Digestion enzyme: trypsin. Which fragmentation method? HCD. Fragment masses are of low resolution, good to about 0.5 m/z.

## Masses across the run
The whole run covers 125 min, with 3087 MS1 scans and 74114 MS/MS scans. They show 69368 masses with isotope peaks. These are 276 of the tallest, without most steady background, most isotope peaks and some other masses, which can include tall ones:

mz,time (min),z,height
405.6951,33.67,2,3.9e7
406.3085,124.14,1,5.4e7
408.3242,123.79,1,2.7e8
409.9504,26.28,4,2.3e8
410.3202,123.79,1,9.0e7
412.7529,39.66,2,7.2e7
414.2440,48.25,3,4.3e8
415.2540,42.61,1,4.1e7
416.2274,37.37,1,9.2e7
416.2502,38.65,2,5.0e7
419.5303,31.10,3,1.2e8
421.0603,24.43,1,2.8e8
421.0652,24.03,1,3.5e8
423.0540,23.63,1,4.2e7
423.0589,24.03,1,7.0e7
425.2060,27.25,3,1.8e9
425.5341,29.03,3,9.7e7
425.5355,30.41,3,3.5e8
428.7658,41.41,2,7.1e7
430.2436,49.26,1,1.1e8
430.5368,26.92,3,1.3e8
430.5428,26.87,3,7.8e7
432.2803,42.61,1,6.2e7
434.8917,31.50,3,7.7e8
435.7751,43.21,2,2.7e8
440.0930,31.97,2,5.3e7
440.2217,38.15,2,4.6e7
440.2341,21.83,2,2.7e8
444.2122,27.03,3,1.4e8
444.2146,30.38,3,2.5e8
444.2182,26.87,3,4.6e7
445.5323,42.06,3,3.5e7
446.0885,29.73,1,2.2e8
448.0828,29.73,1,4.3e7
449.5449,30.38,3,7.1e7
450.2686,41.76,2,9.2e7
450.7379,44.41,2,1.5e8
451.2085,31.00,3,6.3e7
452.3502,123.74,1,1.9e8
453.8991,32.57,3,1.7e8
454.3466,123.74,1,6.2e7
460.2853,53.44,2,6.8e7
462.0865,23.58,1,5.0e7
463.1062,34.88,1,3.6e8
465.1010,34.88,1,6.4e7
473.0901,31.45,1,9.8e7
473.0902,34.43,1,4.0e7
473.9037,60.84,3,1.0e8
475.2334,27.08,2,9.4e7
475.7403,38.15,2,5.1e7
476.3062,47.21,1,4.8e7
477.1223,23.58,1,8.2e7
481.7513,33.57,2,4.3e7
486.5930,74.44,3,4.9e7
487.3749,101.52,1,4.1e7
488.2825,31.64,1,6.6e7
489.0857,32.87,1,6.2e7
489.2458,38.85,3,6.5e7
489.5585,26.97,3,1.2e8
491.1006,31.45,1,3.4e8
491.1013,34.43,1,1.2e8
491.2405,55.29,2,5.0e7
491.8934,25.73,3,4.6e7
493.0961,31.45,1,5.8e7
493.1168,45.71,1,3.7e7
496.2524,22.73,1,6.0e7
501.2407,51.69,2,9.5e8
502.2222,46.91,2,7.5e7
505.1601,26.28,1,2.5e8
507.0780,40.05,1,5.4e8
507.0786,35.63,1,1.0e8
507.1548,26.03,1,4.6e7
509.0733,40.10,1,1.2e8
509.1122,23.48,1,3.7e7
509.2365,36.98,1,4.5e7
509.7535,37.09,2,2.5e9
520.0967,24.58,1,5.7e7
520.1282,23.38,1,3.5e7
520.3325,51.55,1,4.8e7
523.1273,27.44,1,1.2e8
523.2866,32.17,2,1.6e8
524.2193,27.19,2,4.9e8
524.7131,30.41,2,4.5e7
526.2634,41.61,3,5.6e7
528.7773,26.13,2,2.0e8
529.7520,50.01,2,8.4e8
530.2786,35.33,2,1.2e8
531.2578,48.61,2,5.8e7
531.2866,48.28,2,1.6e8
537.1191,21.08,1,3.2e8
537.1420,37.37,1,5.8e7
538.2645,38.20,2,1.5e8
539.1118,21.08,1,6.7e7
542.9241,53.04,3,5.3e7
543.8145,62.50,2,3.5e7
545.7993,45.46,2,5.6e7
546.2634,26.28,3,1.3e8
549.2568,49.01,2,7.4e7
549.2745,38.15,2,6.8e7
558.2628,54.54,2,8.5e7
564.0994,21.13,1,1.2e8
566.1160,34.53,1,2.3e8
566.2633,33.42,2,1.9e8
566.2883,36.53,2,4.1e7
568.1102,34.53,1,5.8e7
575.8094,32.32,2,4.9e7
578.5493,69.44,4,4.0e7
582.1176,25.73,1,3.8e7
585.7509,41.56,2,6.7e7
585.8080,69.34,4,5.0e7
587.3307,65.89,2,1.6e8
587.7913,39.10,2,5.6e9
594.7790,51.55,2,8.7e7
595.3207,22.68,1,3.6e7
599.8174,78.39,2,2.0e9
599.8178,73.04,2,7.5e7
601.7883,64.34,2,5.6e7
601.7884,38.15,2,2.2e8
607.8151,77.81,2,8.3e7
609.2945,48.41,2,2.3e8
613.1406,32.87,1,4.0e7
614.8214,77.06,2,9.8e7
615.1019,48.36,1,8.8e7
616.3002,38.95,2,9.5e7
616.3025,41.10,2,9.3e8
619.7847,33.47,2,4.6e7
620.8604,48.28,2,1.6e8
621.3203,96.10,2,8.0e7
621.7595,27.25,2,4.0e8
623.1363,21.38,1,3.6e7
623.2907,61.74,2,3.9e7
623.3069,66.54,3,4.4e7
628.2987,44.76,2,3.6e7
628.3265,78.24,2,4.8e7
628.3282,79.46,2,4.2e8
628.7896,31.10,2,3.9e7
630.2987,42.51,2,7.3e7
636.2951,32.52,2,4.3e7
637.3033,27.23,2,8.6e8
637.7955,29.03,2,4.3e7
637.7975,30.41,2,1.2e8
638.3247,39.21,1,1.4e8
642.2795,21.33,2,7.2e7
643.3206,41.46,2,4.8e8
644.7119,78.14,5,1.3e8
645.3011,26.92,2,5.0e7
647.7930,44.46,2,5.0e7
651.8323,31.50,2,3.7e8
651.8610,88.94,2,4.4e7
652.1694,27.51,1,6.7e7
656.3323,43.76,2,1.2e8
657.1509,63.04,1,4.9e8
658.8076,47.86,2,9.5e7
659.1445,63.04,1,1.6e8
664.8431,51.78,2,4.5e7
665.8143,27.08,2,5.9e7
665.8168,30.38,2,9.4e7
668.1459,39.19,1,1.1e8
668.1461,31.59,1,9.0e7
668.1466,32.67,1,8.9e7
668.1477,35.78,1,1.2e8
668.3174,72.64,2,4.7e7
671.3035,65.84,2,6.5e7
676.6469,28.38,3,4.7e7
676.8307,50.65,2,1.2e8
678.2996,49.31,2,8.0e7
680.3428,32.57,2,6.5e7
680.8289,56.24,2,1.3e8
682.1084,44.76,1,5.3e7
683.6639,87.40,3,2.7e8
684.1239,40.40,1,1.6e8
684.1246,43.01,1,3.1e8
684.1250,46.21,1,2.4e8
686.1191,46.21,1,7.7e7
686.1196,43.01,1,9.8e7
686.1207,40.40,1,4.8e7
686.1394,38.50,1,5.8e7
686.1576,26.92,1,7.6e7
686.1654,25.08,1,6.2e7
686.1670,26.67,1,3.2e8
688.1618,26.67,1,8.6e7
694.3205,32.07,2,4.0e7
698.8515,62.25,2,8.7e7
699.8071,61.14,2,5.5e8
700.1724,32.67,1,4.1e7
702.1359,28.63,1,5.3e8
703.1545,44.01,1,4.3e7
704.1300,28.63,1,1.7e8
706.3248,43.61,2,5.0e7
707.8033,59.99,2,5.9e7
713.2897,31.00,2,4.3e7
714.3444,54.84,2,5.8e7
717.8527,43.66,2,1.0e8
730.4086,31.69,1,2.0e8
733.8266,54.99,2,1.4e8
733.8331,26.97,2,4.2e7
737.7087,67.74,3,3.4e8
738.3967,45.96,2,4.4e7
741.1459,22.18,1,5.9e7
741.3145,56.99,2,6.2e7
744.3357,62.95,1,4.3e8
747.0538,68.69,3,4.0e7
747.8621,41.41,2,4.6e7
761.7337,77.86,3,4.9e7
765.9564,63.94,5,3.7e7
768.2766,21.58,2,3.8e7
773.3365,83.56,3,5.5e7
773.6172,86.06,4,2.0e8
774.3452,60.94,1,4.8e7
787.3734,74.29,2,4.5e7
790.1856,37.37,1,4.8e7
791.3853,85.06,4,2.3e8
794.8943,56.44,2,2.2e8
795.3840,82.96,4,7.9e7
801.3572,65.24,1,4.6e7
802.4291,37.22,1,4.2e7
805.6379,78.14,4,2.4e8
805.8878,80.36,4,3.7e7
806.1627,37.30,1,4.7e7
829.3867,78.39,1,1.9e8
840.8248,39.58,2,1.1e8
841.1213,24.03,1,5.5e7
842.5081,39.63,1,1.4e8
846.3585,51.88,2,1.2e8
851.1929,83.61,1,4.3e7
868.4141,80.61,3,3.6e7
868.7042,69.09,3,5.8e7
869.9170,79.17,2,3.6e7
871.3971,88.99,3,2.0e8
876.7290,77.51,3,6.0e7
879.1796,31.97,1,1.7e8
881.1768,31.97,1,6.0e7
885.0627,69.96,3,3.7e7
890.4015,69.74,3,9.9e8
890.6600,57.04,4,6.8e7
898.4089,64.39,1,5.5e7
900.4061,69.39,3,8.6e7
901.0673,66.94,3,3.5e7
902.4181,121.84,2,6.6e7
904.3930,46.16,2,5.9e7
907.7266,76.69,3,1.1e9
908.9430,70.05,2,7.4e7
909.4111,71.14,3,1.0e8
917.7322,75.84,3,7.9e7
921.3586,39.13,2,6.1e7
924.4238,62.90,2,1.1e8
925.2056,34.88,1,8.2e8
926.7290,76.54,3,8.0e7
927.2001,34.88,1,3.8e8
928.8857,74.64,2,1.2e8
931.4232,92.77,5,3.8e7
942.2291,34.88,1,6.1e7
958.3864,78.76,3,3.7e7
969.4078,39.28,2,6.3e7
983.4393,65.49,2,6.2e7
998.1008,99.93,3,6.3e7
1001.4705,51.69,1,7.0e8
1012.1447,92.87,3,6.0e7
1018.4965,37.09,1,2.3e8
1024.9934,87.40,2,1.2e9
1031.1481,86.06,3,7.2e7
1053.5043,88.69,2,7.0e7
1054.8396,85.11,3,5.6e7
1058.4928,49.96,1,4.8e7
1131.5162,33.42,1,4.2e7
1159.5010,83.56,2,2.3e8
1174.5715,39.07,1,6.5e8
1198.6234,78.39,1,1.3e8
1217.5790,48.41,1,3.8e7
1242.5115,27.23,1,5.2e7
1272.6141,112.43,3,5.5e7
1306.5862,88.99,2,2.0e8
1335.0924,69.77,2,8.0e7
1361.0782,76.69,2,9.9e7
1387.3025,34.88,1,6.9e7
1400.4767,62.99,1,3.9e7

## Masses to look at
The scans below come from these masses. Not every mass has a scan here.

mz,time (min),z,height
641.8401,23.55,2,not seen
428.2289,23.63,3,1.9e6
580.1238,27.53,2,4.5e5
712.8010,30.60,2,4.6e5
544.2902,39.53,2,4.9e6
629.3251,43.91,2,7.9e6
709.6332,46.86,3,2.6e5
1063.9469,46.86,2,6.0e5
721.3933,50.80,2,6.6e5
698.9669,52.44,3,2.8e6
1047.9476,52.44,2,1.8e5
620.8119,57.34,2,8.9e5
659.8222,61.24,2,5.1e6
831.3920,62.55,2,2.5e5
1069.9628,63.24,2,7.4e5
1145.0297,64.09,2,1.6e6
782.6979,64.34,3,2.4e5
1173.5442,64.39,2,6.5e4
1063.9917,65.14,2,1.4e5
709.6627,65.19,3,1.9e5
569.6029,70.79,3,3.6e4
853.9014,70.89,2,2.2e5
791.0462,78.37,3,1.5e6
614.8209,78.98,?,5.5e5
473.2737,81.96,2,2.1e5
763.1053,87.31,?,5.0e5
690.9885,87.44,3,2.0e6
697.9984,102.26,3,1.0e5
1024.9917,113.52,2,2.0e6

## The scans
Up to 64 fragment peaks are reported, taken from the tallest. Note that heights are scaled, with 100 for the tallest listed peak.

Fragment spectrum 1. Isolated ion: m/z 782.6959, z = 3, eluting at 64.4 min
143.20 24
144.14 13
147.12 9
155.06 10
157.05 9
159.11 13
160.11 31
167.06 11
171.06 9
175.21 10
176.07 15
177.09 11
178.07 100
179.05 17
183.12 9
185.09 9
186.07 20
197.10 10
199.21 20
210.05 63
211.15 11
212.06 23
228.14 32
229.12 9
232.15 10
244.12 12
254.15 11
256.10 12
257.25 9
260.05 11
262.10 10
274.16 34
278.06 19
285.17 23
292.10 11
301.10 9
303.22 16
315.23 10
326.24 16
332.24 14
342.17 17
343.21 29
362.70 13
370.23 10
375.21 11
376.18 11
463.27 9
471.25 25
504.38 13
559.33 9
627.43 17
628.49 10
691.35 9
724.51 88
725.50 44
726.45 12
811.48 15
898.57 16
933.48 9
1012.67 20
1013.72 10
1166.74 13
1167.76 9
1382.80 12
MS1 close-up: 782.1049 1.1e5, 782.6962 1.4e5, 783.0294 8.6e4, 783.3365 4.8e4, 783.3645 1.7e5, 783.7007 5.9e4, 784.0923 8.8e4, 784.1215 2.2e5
Candidates, best first:
1) [+57.0215]-IGFEWNEDGAGTNSSPGVQPAR (85%)
Interpreted peaks:
ion	m/z
a1	143.20
W immonium	159.11
b1	171.06
y1	175.21
b2	228.14
y3-NH3	326.24
y3	343.21
b3	375.21
y4	471.25
b4	504.38
y6	627.43
y7	724.51
y7 isotope	725.50
y8	811.48
y9	898.57
b7	933.48
y10	1012.67
y10 isotope	1013.72

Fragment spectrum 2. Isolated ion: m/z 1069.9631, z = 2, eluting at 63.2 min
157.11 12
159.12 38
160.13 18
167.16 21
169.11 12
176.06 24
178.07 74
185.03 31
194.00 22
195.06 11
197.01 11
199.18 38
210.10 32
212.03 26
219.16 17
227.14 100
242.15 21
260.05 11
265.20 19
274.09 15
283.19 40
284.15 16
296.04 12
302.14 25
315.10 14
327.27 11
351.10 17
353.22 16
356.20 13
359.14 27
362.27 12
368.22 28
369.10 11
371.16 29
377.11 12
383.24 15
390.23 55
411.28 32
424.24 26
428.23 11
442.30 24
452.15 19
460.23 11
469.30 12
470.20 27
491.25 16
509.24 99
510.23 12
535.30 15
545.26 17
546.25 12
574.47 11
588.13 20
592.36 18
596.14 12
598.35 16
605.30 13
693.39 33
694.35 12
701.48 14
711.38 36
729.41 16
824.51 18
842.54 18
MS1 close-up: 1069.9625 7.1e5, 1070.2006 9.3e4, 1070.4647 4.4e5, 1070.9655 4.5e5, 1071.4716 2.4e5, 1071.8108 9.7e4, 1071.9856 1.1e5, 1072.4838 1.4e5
Candidates, best first:
1) EGDSVQLLC[+57.0215]QGDGSPSPEYT (90%)
Interpreted peaks:
ion	m/z
a2	159.12
b2-H2O	169.11
y2-H2O	265.20
a3	274.09
y2	283.19
b3	302.14
b4-H2O	371.16
a5	460.23
b5-H2O	470.20
y4-H2O	491.25
y4	509.24
y4 isotope	510.23
y5	596.14
b6-H2O	598.35
y6	693.39
y6 isotope	694.35
a7	701.48
b7-H2O	711.38
b7	729.41
b8-H2O	824.51
b8	842.54

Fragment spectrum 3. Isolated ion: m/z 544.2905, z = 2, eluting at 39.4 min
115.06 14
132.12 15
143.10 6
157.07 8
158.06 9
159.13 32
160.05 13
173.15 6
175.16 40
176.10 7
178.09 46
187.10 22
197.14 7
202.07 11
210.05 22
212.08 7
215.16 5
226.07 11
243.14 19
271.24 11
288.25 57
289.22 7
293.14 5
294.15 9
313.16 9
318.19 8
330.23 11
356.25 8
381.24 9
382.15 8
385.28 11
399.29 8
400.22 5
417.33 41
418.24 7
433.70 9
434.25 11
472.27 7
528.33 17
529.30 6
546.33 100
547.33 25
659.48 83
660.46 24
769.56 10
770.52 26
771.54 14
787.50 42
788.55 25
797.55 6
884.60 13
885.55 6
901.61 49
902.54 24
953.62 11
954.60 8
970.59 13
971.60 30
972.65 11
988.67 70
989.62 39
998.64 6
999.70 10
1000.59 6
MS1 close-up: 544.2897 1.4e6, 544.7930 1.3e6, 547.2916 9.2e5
Candidates, best first:
1) VSNQLEELR (99%)
Interpreted peaks:
ion	m/z
y1-H2O	157.07
y1-NH3	158.06
a2	159.13
y1	175.16
b2	187.10
y2-NH3	271.24
y2	288.25
y5++	330.23
y3-H2O	399.29
y3	417.33
y3 isotope	418.24
y4-H2O	528.33
y4	546.33
y4 isotope	547.33
y5	659.48
y5 isotope	660.46
y6	787.50
y6 isotope	788.55
y7	901.61
y7 isotope	902.54
y8-H2O	970.59
y8	988.67
y8 isotope	989.62

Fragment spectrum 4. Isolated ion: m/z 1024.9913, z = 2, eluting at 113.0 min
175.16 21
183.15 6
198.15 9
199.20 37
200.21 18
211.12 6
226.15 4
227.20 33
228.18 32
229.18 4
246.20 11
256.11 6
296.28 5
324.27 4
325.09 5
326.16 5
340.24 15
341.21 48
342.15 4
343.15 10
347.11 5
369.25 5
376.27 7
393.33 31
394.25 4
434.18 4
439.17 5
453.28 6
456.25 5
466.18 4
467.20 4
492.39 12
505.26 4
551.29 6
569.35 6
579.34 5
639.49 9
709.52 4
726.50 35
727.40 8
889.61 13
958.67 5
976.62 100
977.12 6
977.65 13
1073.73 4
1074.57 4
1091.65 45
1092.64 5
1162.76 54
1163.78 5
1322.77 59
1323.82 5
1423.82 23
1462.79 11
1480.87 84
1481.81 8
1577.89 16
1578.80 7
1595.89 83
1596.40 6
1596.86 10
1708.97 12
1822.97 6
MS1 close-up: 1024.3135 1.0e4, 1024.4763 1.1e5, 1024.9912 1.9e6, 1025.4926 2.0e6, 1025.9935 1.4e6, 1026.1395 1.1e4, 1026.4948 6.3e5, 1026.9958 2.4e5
Candidates, best first:
1) LLNLDGTC[+57.0215]ADSYSFVFAR (99%)
Interpreted peaks:
ion	m/z
y1	175.16
a2	199.20
b2	227.20
y2	246.20
b3-NH3	324.27
b3	341.21
y3-NH3	376.27
y3	393.33
y3 isotope	394.25
y4	492.39
b5-H2O	551.29
b5	569.35
y5	639.49
y6	726.50
y7	889.61
y8	976.62
y9-NH3	1074.57
y9	1091.65
y9 isotope	1092.64
y10	1162.76
y10 isotope	1163.78
y11	1322.77
y12	1423.82
y13-H2O	1462.79
y13	1480.87
y13 isotope	1481.81
y14-H2O	1577.89
y14	1595.89
y15	1708.97
y16	1822.97

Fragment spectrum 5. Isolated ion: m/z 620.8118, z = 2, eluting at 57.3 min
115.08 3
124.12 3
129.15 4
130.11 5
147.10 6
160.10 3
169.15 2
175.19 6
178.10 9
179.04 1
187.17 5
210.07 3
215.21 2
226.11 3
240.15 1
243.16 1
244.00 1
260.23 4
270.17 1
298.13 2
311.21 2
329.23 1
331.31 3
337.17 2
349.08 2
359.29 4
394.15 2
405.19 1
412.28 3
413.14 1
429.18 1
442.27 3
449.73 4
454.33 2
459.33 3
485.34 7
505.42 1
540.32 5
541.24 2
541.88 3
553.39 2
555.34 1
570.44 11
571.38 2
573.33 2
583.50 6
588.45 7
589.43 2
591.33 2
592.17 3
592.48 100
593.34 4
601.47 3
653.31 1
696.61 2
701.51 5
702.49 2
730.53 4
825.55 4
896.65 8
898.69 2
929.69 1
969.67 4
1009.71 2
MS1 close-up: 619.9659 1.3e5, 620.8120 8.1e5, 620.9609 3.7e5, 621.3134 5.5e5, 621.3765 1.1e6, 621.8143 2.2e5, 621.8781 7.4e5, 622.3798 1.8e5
Candidates, best first:
1) [-17.0265]-QGENQIEQALK (99%)
Interpreted peaks:
ion	m/z
y1-H2O	129.15
y1-NH3	130.11
y1	147.10
b2	169.15
y2	260.23
b3	298.13
y3	331.31
b4	412.28
y4-NH3	442.27
y4	459.33
b5	540.32
b5 isotope	541.24
y5-H2O	570.44
y5	588.45
y5 isotope	589.43
b6	653.31
y6	701.51
y6 isotope	702.49

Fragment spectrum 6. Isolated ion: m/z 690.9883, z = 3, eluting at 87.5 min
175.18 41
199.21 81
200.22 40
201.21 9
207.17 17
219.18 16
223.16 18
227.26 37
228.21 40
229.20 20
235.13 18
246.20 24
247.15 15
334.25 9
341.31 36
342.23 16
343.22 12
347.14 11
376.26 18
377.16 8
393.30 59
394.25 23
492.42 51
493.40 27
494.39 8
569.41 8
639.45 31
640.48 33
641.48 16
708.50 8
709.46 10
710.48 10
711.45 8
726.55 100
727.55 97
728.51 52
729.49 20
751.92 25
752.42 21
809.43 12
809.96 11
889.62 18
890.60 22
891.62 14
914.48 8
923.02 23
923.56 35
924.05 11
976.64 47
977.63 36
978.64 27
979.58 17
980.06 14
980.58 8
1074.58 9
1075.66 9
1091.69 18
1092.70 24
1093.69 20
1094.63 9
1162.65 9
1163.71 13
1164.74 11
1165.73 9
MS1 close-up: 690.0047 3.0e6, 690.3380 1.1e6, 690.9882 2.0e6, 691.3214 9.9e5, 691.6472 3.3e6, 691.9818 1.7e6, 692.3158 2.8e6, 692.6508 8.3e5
Candidates, best first: no confident match

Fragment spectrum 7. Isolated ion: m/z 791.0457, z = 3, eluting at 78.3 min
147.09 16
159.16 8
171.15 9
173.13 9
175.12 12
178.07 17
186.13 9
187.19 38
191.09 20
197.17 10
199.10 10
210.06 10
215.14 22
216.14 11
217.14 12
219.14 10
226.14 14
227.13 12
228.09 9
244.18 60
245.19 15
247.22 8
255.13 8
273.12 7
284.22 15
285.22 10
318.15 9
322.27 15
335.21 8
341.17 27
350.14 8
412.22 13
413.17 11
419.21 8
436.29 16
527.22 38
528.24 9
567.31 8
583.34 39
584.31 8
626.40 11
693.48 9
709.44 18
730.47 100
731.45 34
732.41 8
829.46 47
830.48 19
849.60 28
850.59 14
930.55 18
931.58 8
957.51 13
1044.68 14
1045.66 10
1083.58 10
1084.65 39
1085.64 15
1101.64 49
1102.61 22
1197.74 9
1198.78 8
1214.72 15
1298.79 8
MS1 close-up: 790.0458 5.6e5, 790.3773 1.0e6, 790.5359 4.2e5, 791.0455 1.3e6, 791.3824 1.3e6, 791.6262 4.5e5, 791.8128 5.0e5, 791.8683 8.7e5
Candidates, best first:
1) ITSEPQDADVTLGNTVFFTC[+57.0215]R (99%)
Interpreted peaks:
ion	m/z
y1	175.12
a2	187.19
b2-H2O	197.17
b2	215.14
b3-H2O	284.22
y2	335.21
y3-NH3	419.21
y3	436.29
y4	583.34
y4 isotope	584.31
y5	730.47
y5 isotope	731.45
y6	829.46
y6 isotope	830.48
y15-H2O++	849.60
y7	930.55
y7 isotope	931.58
b9	957.51
y8	1044.68
y8 isotope	1045.66
y9-H2O	1083.58
y9	1101.64
y9 isotope	1102.61
y10	1214.72
y11-NH3	1298.79

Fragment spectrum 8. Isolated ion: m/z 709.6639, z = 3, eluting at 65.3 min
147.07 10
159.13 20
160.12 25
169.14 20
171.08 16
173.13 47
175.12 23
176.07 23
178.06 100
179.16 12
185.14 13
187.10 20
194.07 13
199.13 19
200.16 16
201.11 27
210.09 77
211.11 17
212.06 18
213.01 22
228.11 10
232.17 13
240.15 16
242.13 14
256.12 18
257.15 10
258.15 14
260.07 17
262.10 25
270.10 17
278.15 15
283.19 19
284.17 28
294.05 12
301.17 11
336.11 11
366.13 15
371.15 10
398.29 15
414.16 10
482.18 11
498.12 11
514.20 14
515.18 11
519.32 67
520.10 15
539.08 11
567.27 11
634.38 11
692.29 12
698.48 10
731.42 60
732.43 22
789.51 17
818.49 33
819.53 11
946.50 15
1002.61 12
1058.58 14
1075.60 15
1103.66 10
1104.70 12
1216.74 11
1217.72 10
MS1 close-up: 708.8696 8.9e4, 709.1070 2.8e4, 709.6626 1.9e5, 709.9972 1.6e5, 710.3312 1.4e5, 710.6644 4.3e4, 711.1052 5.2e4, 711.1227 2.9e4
Candidates, best first:
1) EGNPWLNLQEQSPDGTEGR (99%)
Interpreted peaks:
ion	m/z
W immonium	159.13
b2-H2O	169.14
y1	175.12
b2	187.10
y2	232.17
b3-H2O	283.19
b3-NH3	284.17
b3	301.17
b4	398.29
y5	519.32
b5-NH3	567.27
y6	634.38
y7	731.42
y7 isotope	732.43
y8	818.49
y8 isotope	819.53
y9	946.50
y10	1075.60

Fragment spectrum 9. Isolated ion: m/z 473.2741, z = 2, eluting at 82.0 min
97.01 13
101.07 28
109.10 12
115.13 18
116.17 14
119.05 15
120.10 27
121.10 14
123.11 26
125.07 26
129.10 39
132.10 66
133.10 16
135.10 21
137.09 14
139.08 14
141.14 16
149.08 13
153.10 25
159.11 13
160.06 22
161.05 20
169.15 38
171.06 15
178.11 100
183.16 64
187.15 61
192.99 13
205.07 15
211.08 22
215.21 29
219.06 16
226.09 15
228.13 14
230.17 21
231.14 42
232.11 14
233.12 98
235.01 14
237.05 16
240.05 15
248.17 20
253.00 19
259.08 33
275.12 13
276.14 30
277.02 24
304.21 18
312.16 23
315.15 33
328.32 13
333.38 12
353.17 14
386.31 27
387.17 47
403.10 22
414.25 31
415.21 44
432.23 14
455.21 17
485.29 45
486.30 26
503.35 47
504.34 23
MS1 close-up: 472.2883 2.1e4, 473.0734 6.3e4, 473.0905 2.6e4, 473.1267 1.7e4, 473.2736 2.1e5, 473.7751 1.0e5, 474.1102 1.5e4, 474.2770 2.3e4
Candidates, best first:
1) QFGVAPLTI (50%)
2) QFGVAPITI (50%)
Interpreted peaks, assuming the first:
ion	m/z
a1	101.07
F immonium	120.10
y1	132.10
y2	233.12
a2	248.17
b2-NH3	259.08
b2	276.14
b3-H2O	315.15
b4	432.23
b5	503.35

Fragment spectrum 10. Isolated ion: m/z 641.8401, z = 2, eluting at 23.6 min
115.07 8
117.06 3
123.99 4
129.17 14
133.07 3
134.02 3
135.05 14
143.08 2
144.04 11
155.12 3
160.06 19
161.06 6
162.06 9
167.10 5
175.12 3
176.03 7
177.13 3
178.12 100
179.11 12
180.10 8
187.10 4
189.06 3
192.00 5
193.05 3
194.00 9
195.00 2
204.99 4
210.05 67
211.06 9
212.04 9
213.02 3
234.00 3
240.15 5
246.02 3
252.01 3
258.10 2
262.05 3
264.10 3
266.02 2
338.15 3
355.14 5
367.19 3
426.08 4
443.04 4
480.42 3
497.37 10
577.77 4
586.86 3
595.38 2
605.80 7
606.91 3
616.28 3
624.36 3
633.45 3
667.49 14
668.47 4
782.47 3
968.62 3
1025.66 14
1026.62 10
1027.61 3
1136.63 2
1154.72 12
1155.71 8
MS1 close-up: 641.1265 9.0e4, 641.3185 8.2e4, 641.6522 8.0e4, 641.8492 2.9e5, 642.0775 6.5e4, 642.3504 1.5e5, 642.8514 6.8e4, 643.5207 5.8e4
Candidates, best first:
1) KEGGEDGIPRPK (90%)
Interpreted peaks:
ion	m/z
y1-H2O	129.17
b2-H2O	240.15
b2	258.10
b4-NH3	355.14
y4-NH3	480.42
y4	497.37
b6	616.28
y6	667.49
y6 isotope	668.47
y7	782.47
y9	968.62
y10	1025.66
y10 isotope	1026.62
y11	1154.72
y11 isotope	1155.71

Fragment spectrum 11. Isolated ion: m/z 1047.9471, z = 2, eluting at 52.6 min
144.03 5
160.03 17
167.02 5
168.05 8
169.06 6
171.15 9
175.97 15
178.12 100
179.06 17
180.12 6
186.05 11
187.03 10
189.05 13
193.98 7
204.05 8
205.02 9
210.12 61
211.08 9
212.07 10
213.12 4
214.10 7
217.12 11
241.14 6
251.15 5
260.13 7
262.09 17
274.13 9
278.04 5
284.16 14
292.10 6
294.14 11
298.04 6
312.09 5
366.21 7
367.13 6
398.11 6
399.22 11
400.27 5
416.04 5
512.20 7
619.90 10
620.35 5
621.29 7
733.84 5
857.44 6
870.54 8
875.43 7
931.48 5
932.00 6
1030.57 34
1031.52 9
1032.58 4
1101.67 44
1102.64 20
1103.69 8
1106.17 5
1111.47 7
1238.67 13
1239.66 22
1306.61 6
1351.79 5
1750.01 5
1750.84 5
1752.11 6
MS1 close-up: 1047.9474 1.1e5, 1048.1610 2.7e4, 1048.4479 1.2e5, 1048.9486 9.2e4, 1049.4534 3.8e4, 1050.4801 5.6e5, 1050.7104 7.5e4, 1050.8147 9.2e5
Candidates, best first:
1) SEEPADDLHAC[+57.0215]C[+57.0215]FTSVTR (90%)
Interpreted peaks:
ion	m/z
a2	189.05
b2	217.12
y10++	619.90
y12++	733.84
b8	857.44
y7	870.54
y15++	875.43
y8	1030.57
y8 isotope	1031.52
y9	1101.67
y9 isotope	1102.64
y10	1238.67
y11	1351.79
y15	1750.01
y15 isotope	1750.84

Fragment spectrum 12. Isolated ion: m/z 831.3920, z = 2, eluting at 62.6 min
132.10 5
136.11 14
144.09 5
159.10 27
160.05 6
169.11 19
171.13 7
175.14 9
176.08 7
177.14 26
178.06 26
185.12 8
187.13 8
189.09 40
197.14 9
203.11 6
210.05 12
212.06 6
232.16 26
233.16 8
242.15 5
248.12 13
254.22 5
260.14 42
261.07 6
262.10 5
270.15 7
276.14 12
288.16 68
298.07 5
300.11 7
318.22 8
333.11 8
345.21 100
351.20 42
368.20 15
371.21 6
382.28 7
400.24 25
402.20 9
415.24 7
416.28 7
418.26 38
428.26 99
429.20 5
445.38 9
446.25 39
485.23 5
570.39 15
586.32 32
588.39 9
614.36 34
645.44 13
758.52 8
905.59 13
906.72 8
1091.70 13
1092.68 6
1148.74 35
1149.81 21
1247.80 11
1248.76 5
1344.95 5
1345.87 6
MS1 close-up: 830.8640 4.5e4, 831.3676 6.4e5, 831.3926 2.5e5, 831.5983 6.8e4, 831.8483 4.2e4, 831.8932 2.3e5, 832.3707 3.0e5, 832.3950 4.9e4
Candidates, best first:
1) DSDPVGGEFLAEGGGVR (99%)
Interpreted peaks:
ion	m/z
y1 or a2	175.14
b2-H2O	185.12
b2	203.11
b3-H2O	300.11
b3	318.22
b4	415.24
y5-NH3	428.26
y5-NH3 isotope	429.20
y5	445.38
y7	645.44
y8	758.52
y9	905.59
y9 isotope	906.72
y11	1091.70
y11 isotope	1092.68
y12	1148.74
y12 isotope	1149.81
y13	1247.80
y13 isotope	1248.76
y14	1344.95

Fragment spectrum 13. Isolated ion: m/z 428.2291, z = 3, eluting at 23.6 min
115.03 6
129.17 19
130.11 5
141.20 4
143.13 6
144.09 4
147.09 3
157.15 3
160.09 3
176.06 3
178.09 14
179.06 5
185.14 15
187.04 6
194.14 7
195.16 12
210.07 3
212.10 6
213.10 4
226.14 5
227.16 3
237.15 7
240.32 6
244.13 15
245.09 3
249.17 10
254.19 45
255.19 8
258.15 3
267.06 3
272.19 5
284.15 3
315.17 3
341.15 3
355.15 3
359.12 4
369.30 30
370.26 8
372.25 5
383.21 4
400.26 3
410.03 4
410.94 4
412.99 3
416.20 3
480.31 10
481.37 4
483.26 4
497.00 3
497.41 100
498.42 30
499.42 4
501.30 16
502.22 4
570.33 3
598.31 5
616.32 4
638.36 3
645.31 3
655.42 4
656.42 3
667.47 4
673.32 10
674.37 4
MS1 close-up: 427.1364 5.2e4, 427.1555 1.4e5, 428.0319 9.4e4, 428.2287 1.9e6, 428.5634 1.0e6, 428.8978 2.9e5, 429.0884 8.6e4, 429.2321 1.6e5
The same neutral mass as scan 10, at another charge and at about the same time. Recurring here: scan 10's b2, b6, y4 and y6.
Candidates, best first:
1) KEGGEDGIPRPK (99%)
Interpreted peaks:
ion	m/z
y1-H2O	129.17
y1	147.09
y2	244.13
y4++	249.17
b2	258.15
b3	315.17
b4	372.25
y3	400.26
y4-NH3	480.31
y4-NH3 isotope	481.37
y4	497.41
y4 isotope	498.42
b5	501.30
b5 isotope	502.22
b6	616.32
y6	667.47
b7	673.32
b7 isotope	674.37

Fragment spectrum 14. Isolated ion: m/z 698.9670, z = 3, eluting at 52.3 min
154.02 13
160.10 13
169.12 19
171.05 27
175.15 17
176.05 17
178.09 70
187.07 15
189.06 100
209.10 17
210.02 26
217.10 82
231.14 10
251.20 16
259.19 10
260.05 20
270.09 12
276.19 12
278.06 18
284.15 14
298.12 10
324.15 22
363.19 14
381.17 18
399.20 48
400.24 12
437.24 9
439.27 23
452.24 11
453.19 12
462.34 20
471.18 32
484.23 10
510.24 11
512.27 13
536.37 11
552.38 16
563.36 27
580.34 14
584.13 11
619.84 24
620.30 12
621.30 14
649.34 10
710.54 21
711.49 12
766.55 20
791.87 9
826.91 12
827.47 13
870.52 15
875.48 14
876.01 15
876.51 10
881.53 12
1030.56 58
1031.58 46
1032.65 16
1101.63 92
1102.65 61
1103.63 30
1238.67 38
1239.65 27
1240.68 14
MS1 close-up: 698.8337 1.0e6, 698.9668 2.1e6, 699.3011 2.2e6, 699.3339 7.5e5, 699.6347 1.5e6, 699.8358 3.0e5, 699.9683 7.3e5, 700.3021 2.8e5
Same neutral mass as scan 11, in a different charge state and at about the same time. Recurring here: scan 11's b2, y7, y8, y9, y10, y10++ and y15++.
Candidates, best first:
1) SEEPADDLHAC[+57.0215]C[+57.0215]FTSVTR (99%)
Interpreted peaks:
ion	m/z
y1	175.15
a2	189.06
b2	217.10
y2-NH3	259.19
y2	276.19
y4	462.34
y5	563.36
y10++	619.84
y6	710.54
y6 isotope	711.49
y14++	826.91
y7	870.52
y15++	875.48
y8	1030.56
y8 isotope	1031.58
y9	1101.63
y9 isotope	1102.65
y10	1238.67
y10 isotope	1239.65

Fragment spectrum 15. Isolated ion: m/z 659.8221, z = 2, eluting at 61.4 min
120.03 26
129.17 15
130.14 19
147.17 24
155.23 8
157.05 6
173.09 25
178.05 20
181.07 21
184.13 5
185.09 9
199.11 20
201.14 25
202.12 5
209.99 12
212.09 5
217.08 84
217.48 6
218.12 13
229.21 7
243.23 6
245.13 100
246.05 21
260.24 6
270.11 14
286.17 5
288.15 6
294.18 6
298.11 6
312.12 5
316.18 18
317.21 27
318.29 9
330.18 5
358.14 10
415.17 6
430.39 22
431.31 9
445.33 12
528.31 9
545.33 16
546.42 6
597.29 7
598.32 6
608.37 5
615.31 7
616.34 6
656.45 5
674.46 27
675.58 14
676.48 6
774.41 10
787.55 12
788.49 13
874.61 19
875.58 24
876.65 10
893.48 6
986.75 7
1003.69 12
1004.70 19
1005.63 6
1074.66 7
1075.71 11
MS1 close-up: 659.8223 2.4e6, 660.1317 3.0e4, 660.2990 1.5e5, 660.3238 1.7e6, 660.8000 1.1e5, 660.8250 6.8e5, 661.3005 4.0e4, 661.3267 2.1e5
Candidates, best first:
1) DEAESIEDLGIK (99%)
Interpreted peaks:
ion	m/z
y1-H2O	129.17
y1-NH3	130.14
y1	147.17
a2	217.08
y2-NH3	243.23
b2	245.13
y2	260.24
a3	288.15
b3-H2O	298.11
b3	316.18
y3	317.21
y4	430.39
y4 isotope	431.31
b4	445.33
y5	545.33
y5 isotope	546.42
y6-H2O	656.45
y6	674.46
y6 isotope	675.58
b7	774.41
y7	787.55
y8	874.61
y9	1003.69
y10	1074.66

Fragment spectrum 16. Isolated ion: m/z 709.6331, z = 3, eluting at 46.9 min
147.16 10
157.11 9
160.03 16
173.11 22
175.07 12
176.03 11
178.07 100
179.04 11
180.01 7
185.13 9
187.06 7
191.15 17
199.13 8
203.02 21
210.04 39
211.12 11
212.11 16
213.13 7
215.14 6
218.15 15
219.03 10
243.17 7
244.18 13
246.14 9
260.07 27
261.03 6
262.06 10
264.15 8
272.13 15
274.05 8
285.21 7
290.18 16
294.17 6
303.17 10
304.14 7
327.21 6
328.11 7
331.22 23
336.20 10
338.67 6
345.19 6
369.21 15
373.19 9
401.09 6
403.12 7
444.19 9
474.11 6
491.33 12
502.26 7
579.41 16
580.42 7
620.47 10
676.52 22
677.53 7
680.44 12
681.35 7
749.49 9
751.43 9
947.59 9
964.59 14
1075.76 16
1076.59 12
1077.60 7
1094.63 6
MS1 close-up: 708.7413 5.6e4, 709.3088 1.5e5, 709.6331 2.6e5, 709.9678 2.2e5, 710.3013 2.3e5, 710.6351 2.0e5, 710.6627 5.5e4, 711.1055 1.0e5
Candidates, best first:
1) SDGAIEC[+57.0215]ETAENTEEC[+57.0215]IAK (99%)
Interpreted peaks:
ion	m/z
y1	147.16
a2	175.07
b2-H2O	185.13
b2	203.02
y2	218.15
y4++	246.14
b3	260.07
a4	303.17
y3	331.22
b5	444.19
y4	491.33
y6	749.49
y8	964.59

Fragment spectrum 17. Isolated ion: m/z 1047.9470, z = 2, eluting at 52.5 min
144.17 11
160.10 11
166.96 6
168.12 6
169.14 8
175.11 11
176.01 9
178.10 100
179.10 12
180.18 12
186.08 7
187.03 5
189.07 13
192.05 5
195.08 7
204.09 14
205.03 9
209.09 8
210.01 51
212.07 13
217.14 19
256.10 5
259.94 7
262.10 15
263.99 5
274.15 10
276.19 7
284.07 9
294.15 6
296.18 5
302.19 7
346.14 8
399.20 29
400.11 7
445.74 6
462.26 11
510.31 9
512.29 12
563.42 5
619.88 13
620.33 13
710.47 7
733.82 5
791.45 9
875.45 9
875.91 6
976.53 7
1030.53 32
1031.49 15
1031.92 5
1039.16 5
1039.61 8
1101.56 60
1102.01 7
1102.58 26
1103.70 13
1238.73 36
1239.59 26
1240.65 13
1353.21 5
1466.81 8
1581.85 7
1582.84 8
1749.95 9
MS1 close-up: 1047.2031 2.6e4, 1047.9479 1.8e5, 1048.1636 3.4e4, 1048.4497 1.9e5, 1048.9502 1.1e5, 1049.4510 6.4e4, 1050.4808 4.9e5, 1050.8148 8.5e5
Same precursor as scan 11 and at about the same time. Shared peaks include that scan's b2, y8, y9, y10, y10++, y12++, y15 and y15++.
Candidates, best first:
1) SEEPADDLHAC[+57.0215]C[+57.0215]FTSVTR (99%)
Interpreted peaks:
ion	m/z
y1	175.11
a2	189.07
b2	217.14
y2	276.19
b3	346.14
y4	462.26
y5	563.42
y10++	619.88
y6	710.47
y12++	733.82
y13++	791.45
y15++	875.45
b9-H2O	976.53
y8	1030.53
y8 isotope	1031.49
p-H2O++	1039.16
y9	1101.56
y10	1238.73
y10 isotope	1239.59
y12	1466.81
y13	1581.85
y13 isotope	1582.84
y15	1749.95

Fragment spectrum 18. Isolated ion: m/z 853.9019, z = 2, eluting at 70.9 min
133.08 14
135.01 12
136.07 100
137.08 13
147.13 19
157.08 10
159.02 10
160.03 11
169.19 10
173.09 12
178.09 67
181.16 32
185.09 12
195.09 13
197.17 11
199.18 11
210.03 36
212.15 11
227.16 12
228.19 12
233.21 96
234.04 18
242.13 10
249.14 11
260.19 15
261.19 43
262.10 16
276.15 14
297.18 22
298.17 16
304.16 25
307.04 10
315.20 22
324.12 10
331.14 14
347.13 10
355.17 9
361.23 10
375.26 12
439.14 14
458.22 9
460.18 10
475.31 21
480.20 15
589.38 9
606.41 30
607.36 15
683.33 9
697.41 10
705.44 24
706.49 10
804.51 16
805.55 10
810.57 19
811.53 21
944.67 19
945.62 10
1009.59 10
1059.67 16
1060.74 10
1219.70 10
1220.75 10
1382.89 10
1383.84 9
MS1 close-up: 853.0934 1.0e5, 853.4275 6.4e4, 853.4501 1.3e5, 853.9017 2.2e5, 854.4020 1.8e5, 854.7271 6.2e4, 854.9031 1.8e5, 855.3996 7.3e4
Candidates, best first:
1) FLYC[+57.0215]DGM[+15.9949]VVMNTLK (99%)
Interpreted peaks:
ion	m/z
Y immonium	136.07
y1	147.13
a2	233.21
y2-H2O	242.13
y2	260.19
b2	261.19
y3	361.23
y4	475.31
y5-NH3	589.38
y5	606.41
y5 isotope	607.36
y6	705.44
y6 isotope	706.49
y7	804.51
y7 isotope	805.55

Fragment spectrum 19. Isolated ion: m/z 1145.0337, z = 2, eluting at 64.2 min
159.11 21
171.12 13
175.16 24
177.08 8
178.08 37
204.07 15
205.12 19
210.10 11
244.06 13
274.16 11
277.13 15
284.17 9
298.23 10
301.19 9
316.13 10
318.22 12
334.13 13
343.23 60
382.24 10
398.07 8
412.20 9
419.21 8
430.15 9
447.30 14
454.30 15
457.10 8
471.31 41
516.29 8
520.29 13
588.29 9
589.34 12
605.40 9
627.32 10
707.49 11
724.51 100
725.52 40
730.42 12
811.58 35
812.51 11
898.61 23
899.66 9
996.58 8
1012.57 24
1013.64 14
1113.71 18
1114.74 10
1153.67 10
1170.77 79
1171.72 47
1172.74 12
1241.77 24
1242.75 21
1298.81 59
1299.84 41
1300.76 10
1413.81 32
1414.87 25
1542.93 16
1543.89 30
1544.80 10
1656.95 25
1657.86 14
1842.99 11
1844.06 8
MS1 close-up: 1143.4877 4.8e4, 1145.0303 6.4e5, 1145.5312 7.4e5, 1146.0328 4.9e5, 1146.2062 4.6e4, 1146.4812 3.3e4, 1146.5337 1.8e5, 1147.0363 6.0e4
Relative to scan 1, the neutral mass is about 57.01 Da lighter. The peaks in common include scan 1's y1, y3, y4, y7, y8, y9 and y10. Moved by the same mass: that scan's b2 to 171.12, b3 to 318.22, b4 to 447.30.
Candidates, best first:
1) IGFEWNEDGAGTNSSPGVQPAR (99%)
Interpreted peaks:
ion	m/z
W immonium	159.11
b2	171.12
y1	175.16
b3	318.22
y3	343.23
a4	419.21
b4	447.30
y4-NH3	454.30
y4	471.31
a5	605.40
y7-NH3 or y15++	707.49
y7	724.51
y7 isotope	725.52
b6-NH3	730.42
y8	811.58
y8 isotope	812.51
y9	898.61
y9 isotope	899.66
y10	1012.57
y10 isotope	1013.64
y11	1113.71
y11 isotope	1114.74
y12-NH3	1153.67
y12	1170.77
y12 isotope	1171.72
y13	1241.77
y13 isotope	1242.75
y14	1298.81
y14 isotope	1299.84
y15	1413.81
y15 isotope	1414.87
y16	1542.93
y17	1656.95
y17 isotope	1657.86
y18	1842.99
y18 isotope	1844.06

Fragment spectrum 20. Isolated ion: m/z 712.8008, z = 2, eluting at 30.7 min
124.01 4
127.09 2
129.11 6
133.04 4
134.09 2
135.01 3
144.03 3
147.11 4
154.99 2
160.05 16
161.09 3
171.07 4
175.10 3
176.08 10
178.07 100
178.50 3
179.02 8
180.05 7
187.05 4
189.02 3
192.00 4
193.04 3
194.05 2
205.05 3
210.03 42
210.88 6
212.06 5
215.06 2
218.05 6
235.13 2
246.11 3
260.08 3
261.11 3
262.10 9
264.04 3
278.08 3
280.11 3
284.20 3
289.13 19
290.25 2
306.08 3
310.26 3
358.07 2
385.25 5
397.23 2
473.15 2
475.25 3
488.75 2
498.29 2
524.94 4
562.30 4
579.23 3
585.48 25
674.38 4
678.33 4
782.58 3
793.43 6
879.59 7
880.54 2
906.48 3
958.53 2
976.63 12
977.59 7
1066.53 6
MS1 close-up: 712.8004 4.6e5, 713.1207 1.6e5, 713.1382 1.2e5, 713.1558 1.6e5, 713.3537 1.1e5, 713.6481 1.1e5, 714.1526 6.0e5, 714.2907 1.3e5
Candidates, best first:
1) C[+57.0215]GAC[+57.0215]PPGYSGDGVK (90%)
Interpreted peaks:
ion	m/z
y1-H2O	129.11
a1	133.04
y1	147.11
b2	218.05
y2	246.11
b3	289.13
y5	475.25
y10++	488.75
y6	562.30
y10-H2O	958.53
y10	976.63
y10 isotope	977.59

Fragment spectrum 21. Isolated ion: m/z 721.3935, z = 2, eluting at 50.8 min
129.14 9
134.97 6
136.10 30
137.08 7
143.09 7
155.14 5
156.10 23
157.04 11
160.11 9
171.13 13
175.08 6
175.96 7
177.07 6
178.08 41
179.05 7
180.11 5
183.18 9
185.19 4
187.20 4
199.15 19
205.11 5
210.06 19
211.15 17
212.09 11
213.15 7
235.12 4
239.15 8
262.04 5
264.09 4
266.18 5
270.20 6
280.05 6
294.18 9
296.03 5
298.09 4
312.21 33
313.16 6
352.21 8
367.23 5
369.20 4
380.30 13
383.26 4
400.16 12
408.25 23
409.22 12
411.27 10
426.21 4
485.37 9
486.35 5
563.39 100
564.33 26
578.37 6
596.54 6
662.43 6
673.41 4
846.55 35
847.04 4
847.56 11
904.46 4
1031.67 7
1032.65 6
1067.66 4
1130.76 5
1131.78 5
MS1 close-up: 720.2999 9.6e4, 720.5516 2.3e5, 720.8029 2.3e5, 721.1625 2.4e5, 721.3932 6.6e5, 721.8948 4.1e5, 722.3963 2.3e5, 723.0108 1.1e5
Candidates, best first:
1) TPIVGQPSVPGGPVH (99%)
Interpreted peaks:
ion	m/z
y1	156.10
a2	171.13
b2	199.15
b3-H2O	294.18
b3	312.21
y3	352.21
a4	383.26
y4	409.22
b4	411.27
y6	563.39
y6 isotope	564.33
b6-H2O	578.37
y7	662.43
y9	846.55
y11	1031.67
y11 isotope	1032.65
y12	1130.76
y12 isotope	1131.78

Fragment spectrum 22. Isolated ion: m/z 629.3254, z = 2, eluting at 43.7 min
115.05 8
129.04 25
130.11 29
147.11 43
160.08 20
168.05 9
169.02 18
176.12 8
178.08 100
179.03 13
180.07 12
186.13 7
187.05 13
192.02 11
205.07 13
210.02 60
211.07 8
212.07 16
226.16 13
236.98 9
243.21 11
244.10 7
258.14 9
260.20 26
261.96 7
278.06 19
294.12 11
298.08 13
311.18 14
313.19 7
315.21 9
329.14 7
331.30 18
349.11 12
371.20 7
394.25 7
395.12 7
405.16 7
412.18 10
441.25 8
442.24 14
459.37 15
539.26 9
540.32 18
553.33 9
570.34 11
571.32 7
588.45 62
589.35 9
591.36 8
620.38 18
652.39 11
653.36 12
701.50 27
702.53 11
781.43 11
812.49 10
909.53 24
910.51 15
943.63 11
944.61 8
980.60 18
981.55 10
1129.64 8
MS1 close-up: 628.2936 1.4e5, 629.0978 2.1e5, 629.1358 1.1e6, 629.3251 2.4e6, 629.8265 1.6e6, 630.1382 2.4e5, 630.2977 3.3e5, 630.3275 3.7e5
Against scan 5, the neutral mass is about 17.03 Da heavier. Shared peaks include that scan's y1, y2, y3, y4, y5 and y6. Moved by the same mass: that scan's b2 to 186.13, b3 to 315.21.
Candidates, best first:
1) QGENQIEQALK (99%)
Interpreted peaks:
ion	m/z
y1-NH3	130.11
y1	147.11
b2-H2O	168.05
b2-NH3	169.02
b2	186.13
y2-NH3	243.21
y2	260.20
b3-NH3	298.08
y3-H2O	313.19
b3	315.21
y3	331.30
b4-NH3	412.18
y4-H2O	441.25
y4	459.37
b5-H2O	539.26
b5-NH3	540.32
y5-H2O	570.34
y5	588.45
y5 isotope	589.35
p-H2O++	620.38
b6-H2O	652.39
b6-NH3	653.36
y6	701.50
y6 isotope	702.53
b7-H2O	781.43
y7-NH3	812.49
b8-H2O	909.53
b8-H2O isotope	910.51
y8	943.63
y8 isotope	944.61
b9-H2O	980.60
b9-H2O isotope	981.55
y10	1129.64

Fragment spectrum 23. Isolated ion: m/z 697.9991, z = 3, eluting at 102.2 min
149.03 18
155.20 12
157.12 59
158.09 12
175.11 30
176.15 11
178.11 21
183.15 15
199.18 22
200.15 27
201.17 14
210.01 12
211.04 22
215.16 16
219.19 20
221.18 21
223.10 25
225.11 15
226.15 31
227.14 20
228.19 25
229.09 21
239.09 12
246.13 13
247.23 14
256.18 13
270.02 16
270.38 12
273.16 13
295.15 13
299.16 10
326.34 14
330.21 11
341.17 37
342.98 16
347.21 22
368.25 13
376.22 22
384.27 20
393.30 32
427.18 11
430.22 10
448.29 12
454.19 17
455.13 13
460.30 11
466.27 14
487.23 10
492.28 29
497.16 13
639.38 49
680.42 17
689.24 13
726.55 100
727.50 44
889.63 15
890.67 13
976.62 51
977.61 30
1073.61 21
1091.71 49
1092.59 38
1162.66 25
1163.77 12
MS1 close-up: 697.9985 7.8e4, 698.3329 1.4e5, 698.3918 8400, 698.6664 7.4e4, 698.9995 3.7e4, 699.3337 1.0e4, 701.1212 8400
Candidates, best first: not identified

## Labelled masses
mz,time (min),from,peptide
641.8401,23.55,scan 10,KEGGEDGIPRPK
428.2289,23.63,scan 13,KEGGEDGIPRPK
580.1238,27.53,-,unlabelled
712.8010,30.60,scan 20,C[+57.0215]GAC[+57.0215]PPGYSGDGVK
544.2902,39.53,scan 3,VSNQLEELR
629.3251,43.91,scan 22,QGENQIEQALK
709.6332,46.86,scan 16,SDGAIEC[+57.0215]ETAENTEEC[+57.0215]IAK
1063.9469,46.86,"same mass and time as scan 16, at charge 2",SDGAIEC[+57.0215]ETAENTEEC[+57.0215]IAK
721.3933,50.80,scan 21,TPIVGQPSVPGGPVH
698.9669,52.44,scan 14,SEEPADDLHAC[+57.0215]C[+57.0215]FTSVTR
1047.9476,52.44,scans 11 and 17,SEEPADDLHAC[+57.0215]C[+57.0215]FTSVTR
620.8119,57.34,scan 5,[-17.0265]-QGENQIEQALK
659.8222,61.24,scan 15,DEAESIEDLGIK
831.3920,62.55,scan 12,DSDPVGGEFLAEGGGVR
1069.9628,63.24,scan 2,EGDSVQLLC[+57.0215]QGDGSPSPEYT
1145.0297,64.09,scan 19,IGFEWNEDGAGTNSSPGVQPAR
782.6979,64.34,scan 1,[+57.0215]-IGFEWNEDGAGTNSSPGVQPAR
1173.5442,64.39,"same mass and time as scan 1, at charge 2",[+57.0215]-IGFEWNEDGAGTNSSPGVQPAR
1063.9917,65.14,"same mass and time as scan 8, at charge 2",EGNPWLNLQEQSPDGTEGR
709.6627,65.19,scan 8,EGNPWLNLQEQSPDGTEGR
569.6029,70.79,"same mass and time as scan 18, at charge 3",FLYC[+57.0215]DGM[+15.9949]VVMNTLK
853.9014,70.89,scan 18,FLYC[+57.0215]DGM[+15.9949]VVMNTLK
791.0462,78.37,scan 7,ITSEPQDADVTLGNTVFFTC[+57.0215]R
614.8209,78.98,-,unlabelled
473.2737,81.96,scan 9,QFGVAPLTI (I or L uncertain)
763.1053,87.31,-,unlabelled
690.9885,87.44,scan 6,unlabelled
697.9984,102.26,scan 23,unlabelled
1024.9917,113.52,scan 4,LLNLDGTC[+57.0215]ADSYSFVFAR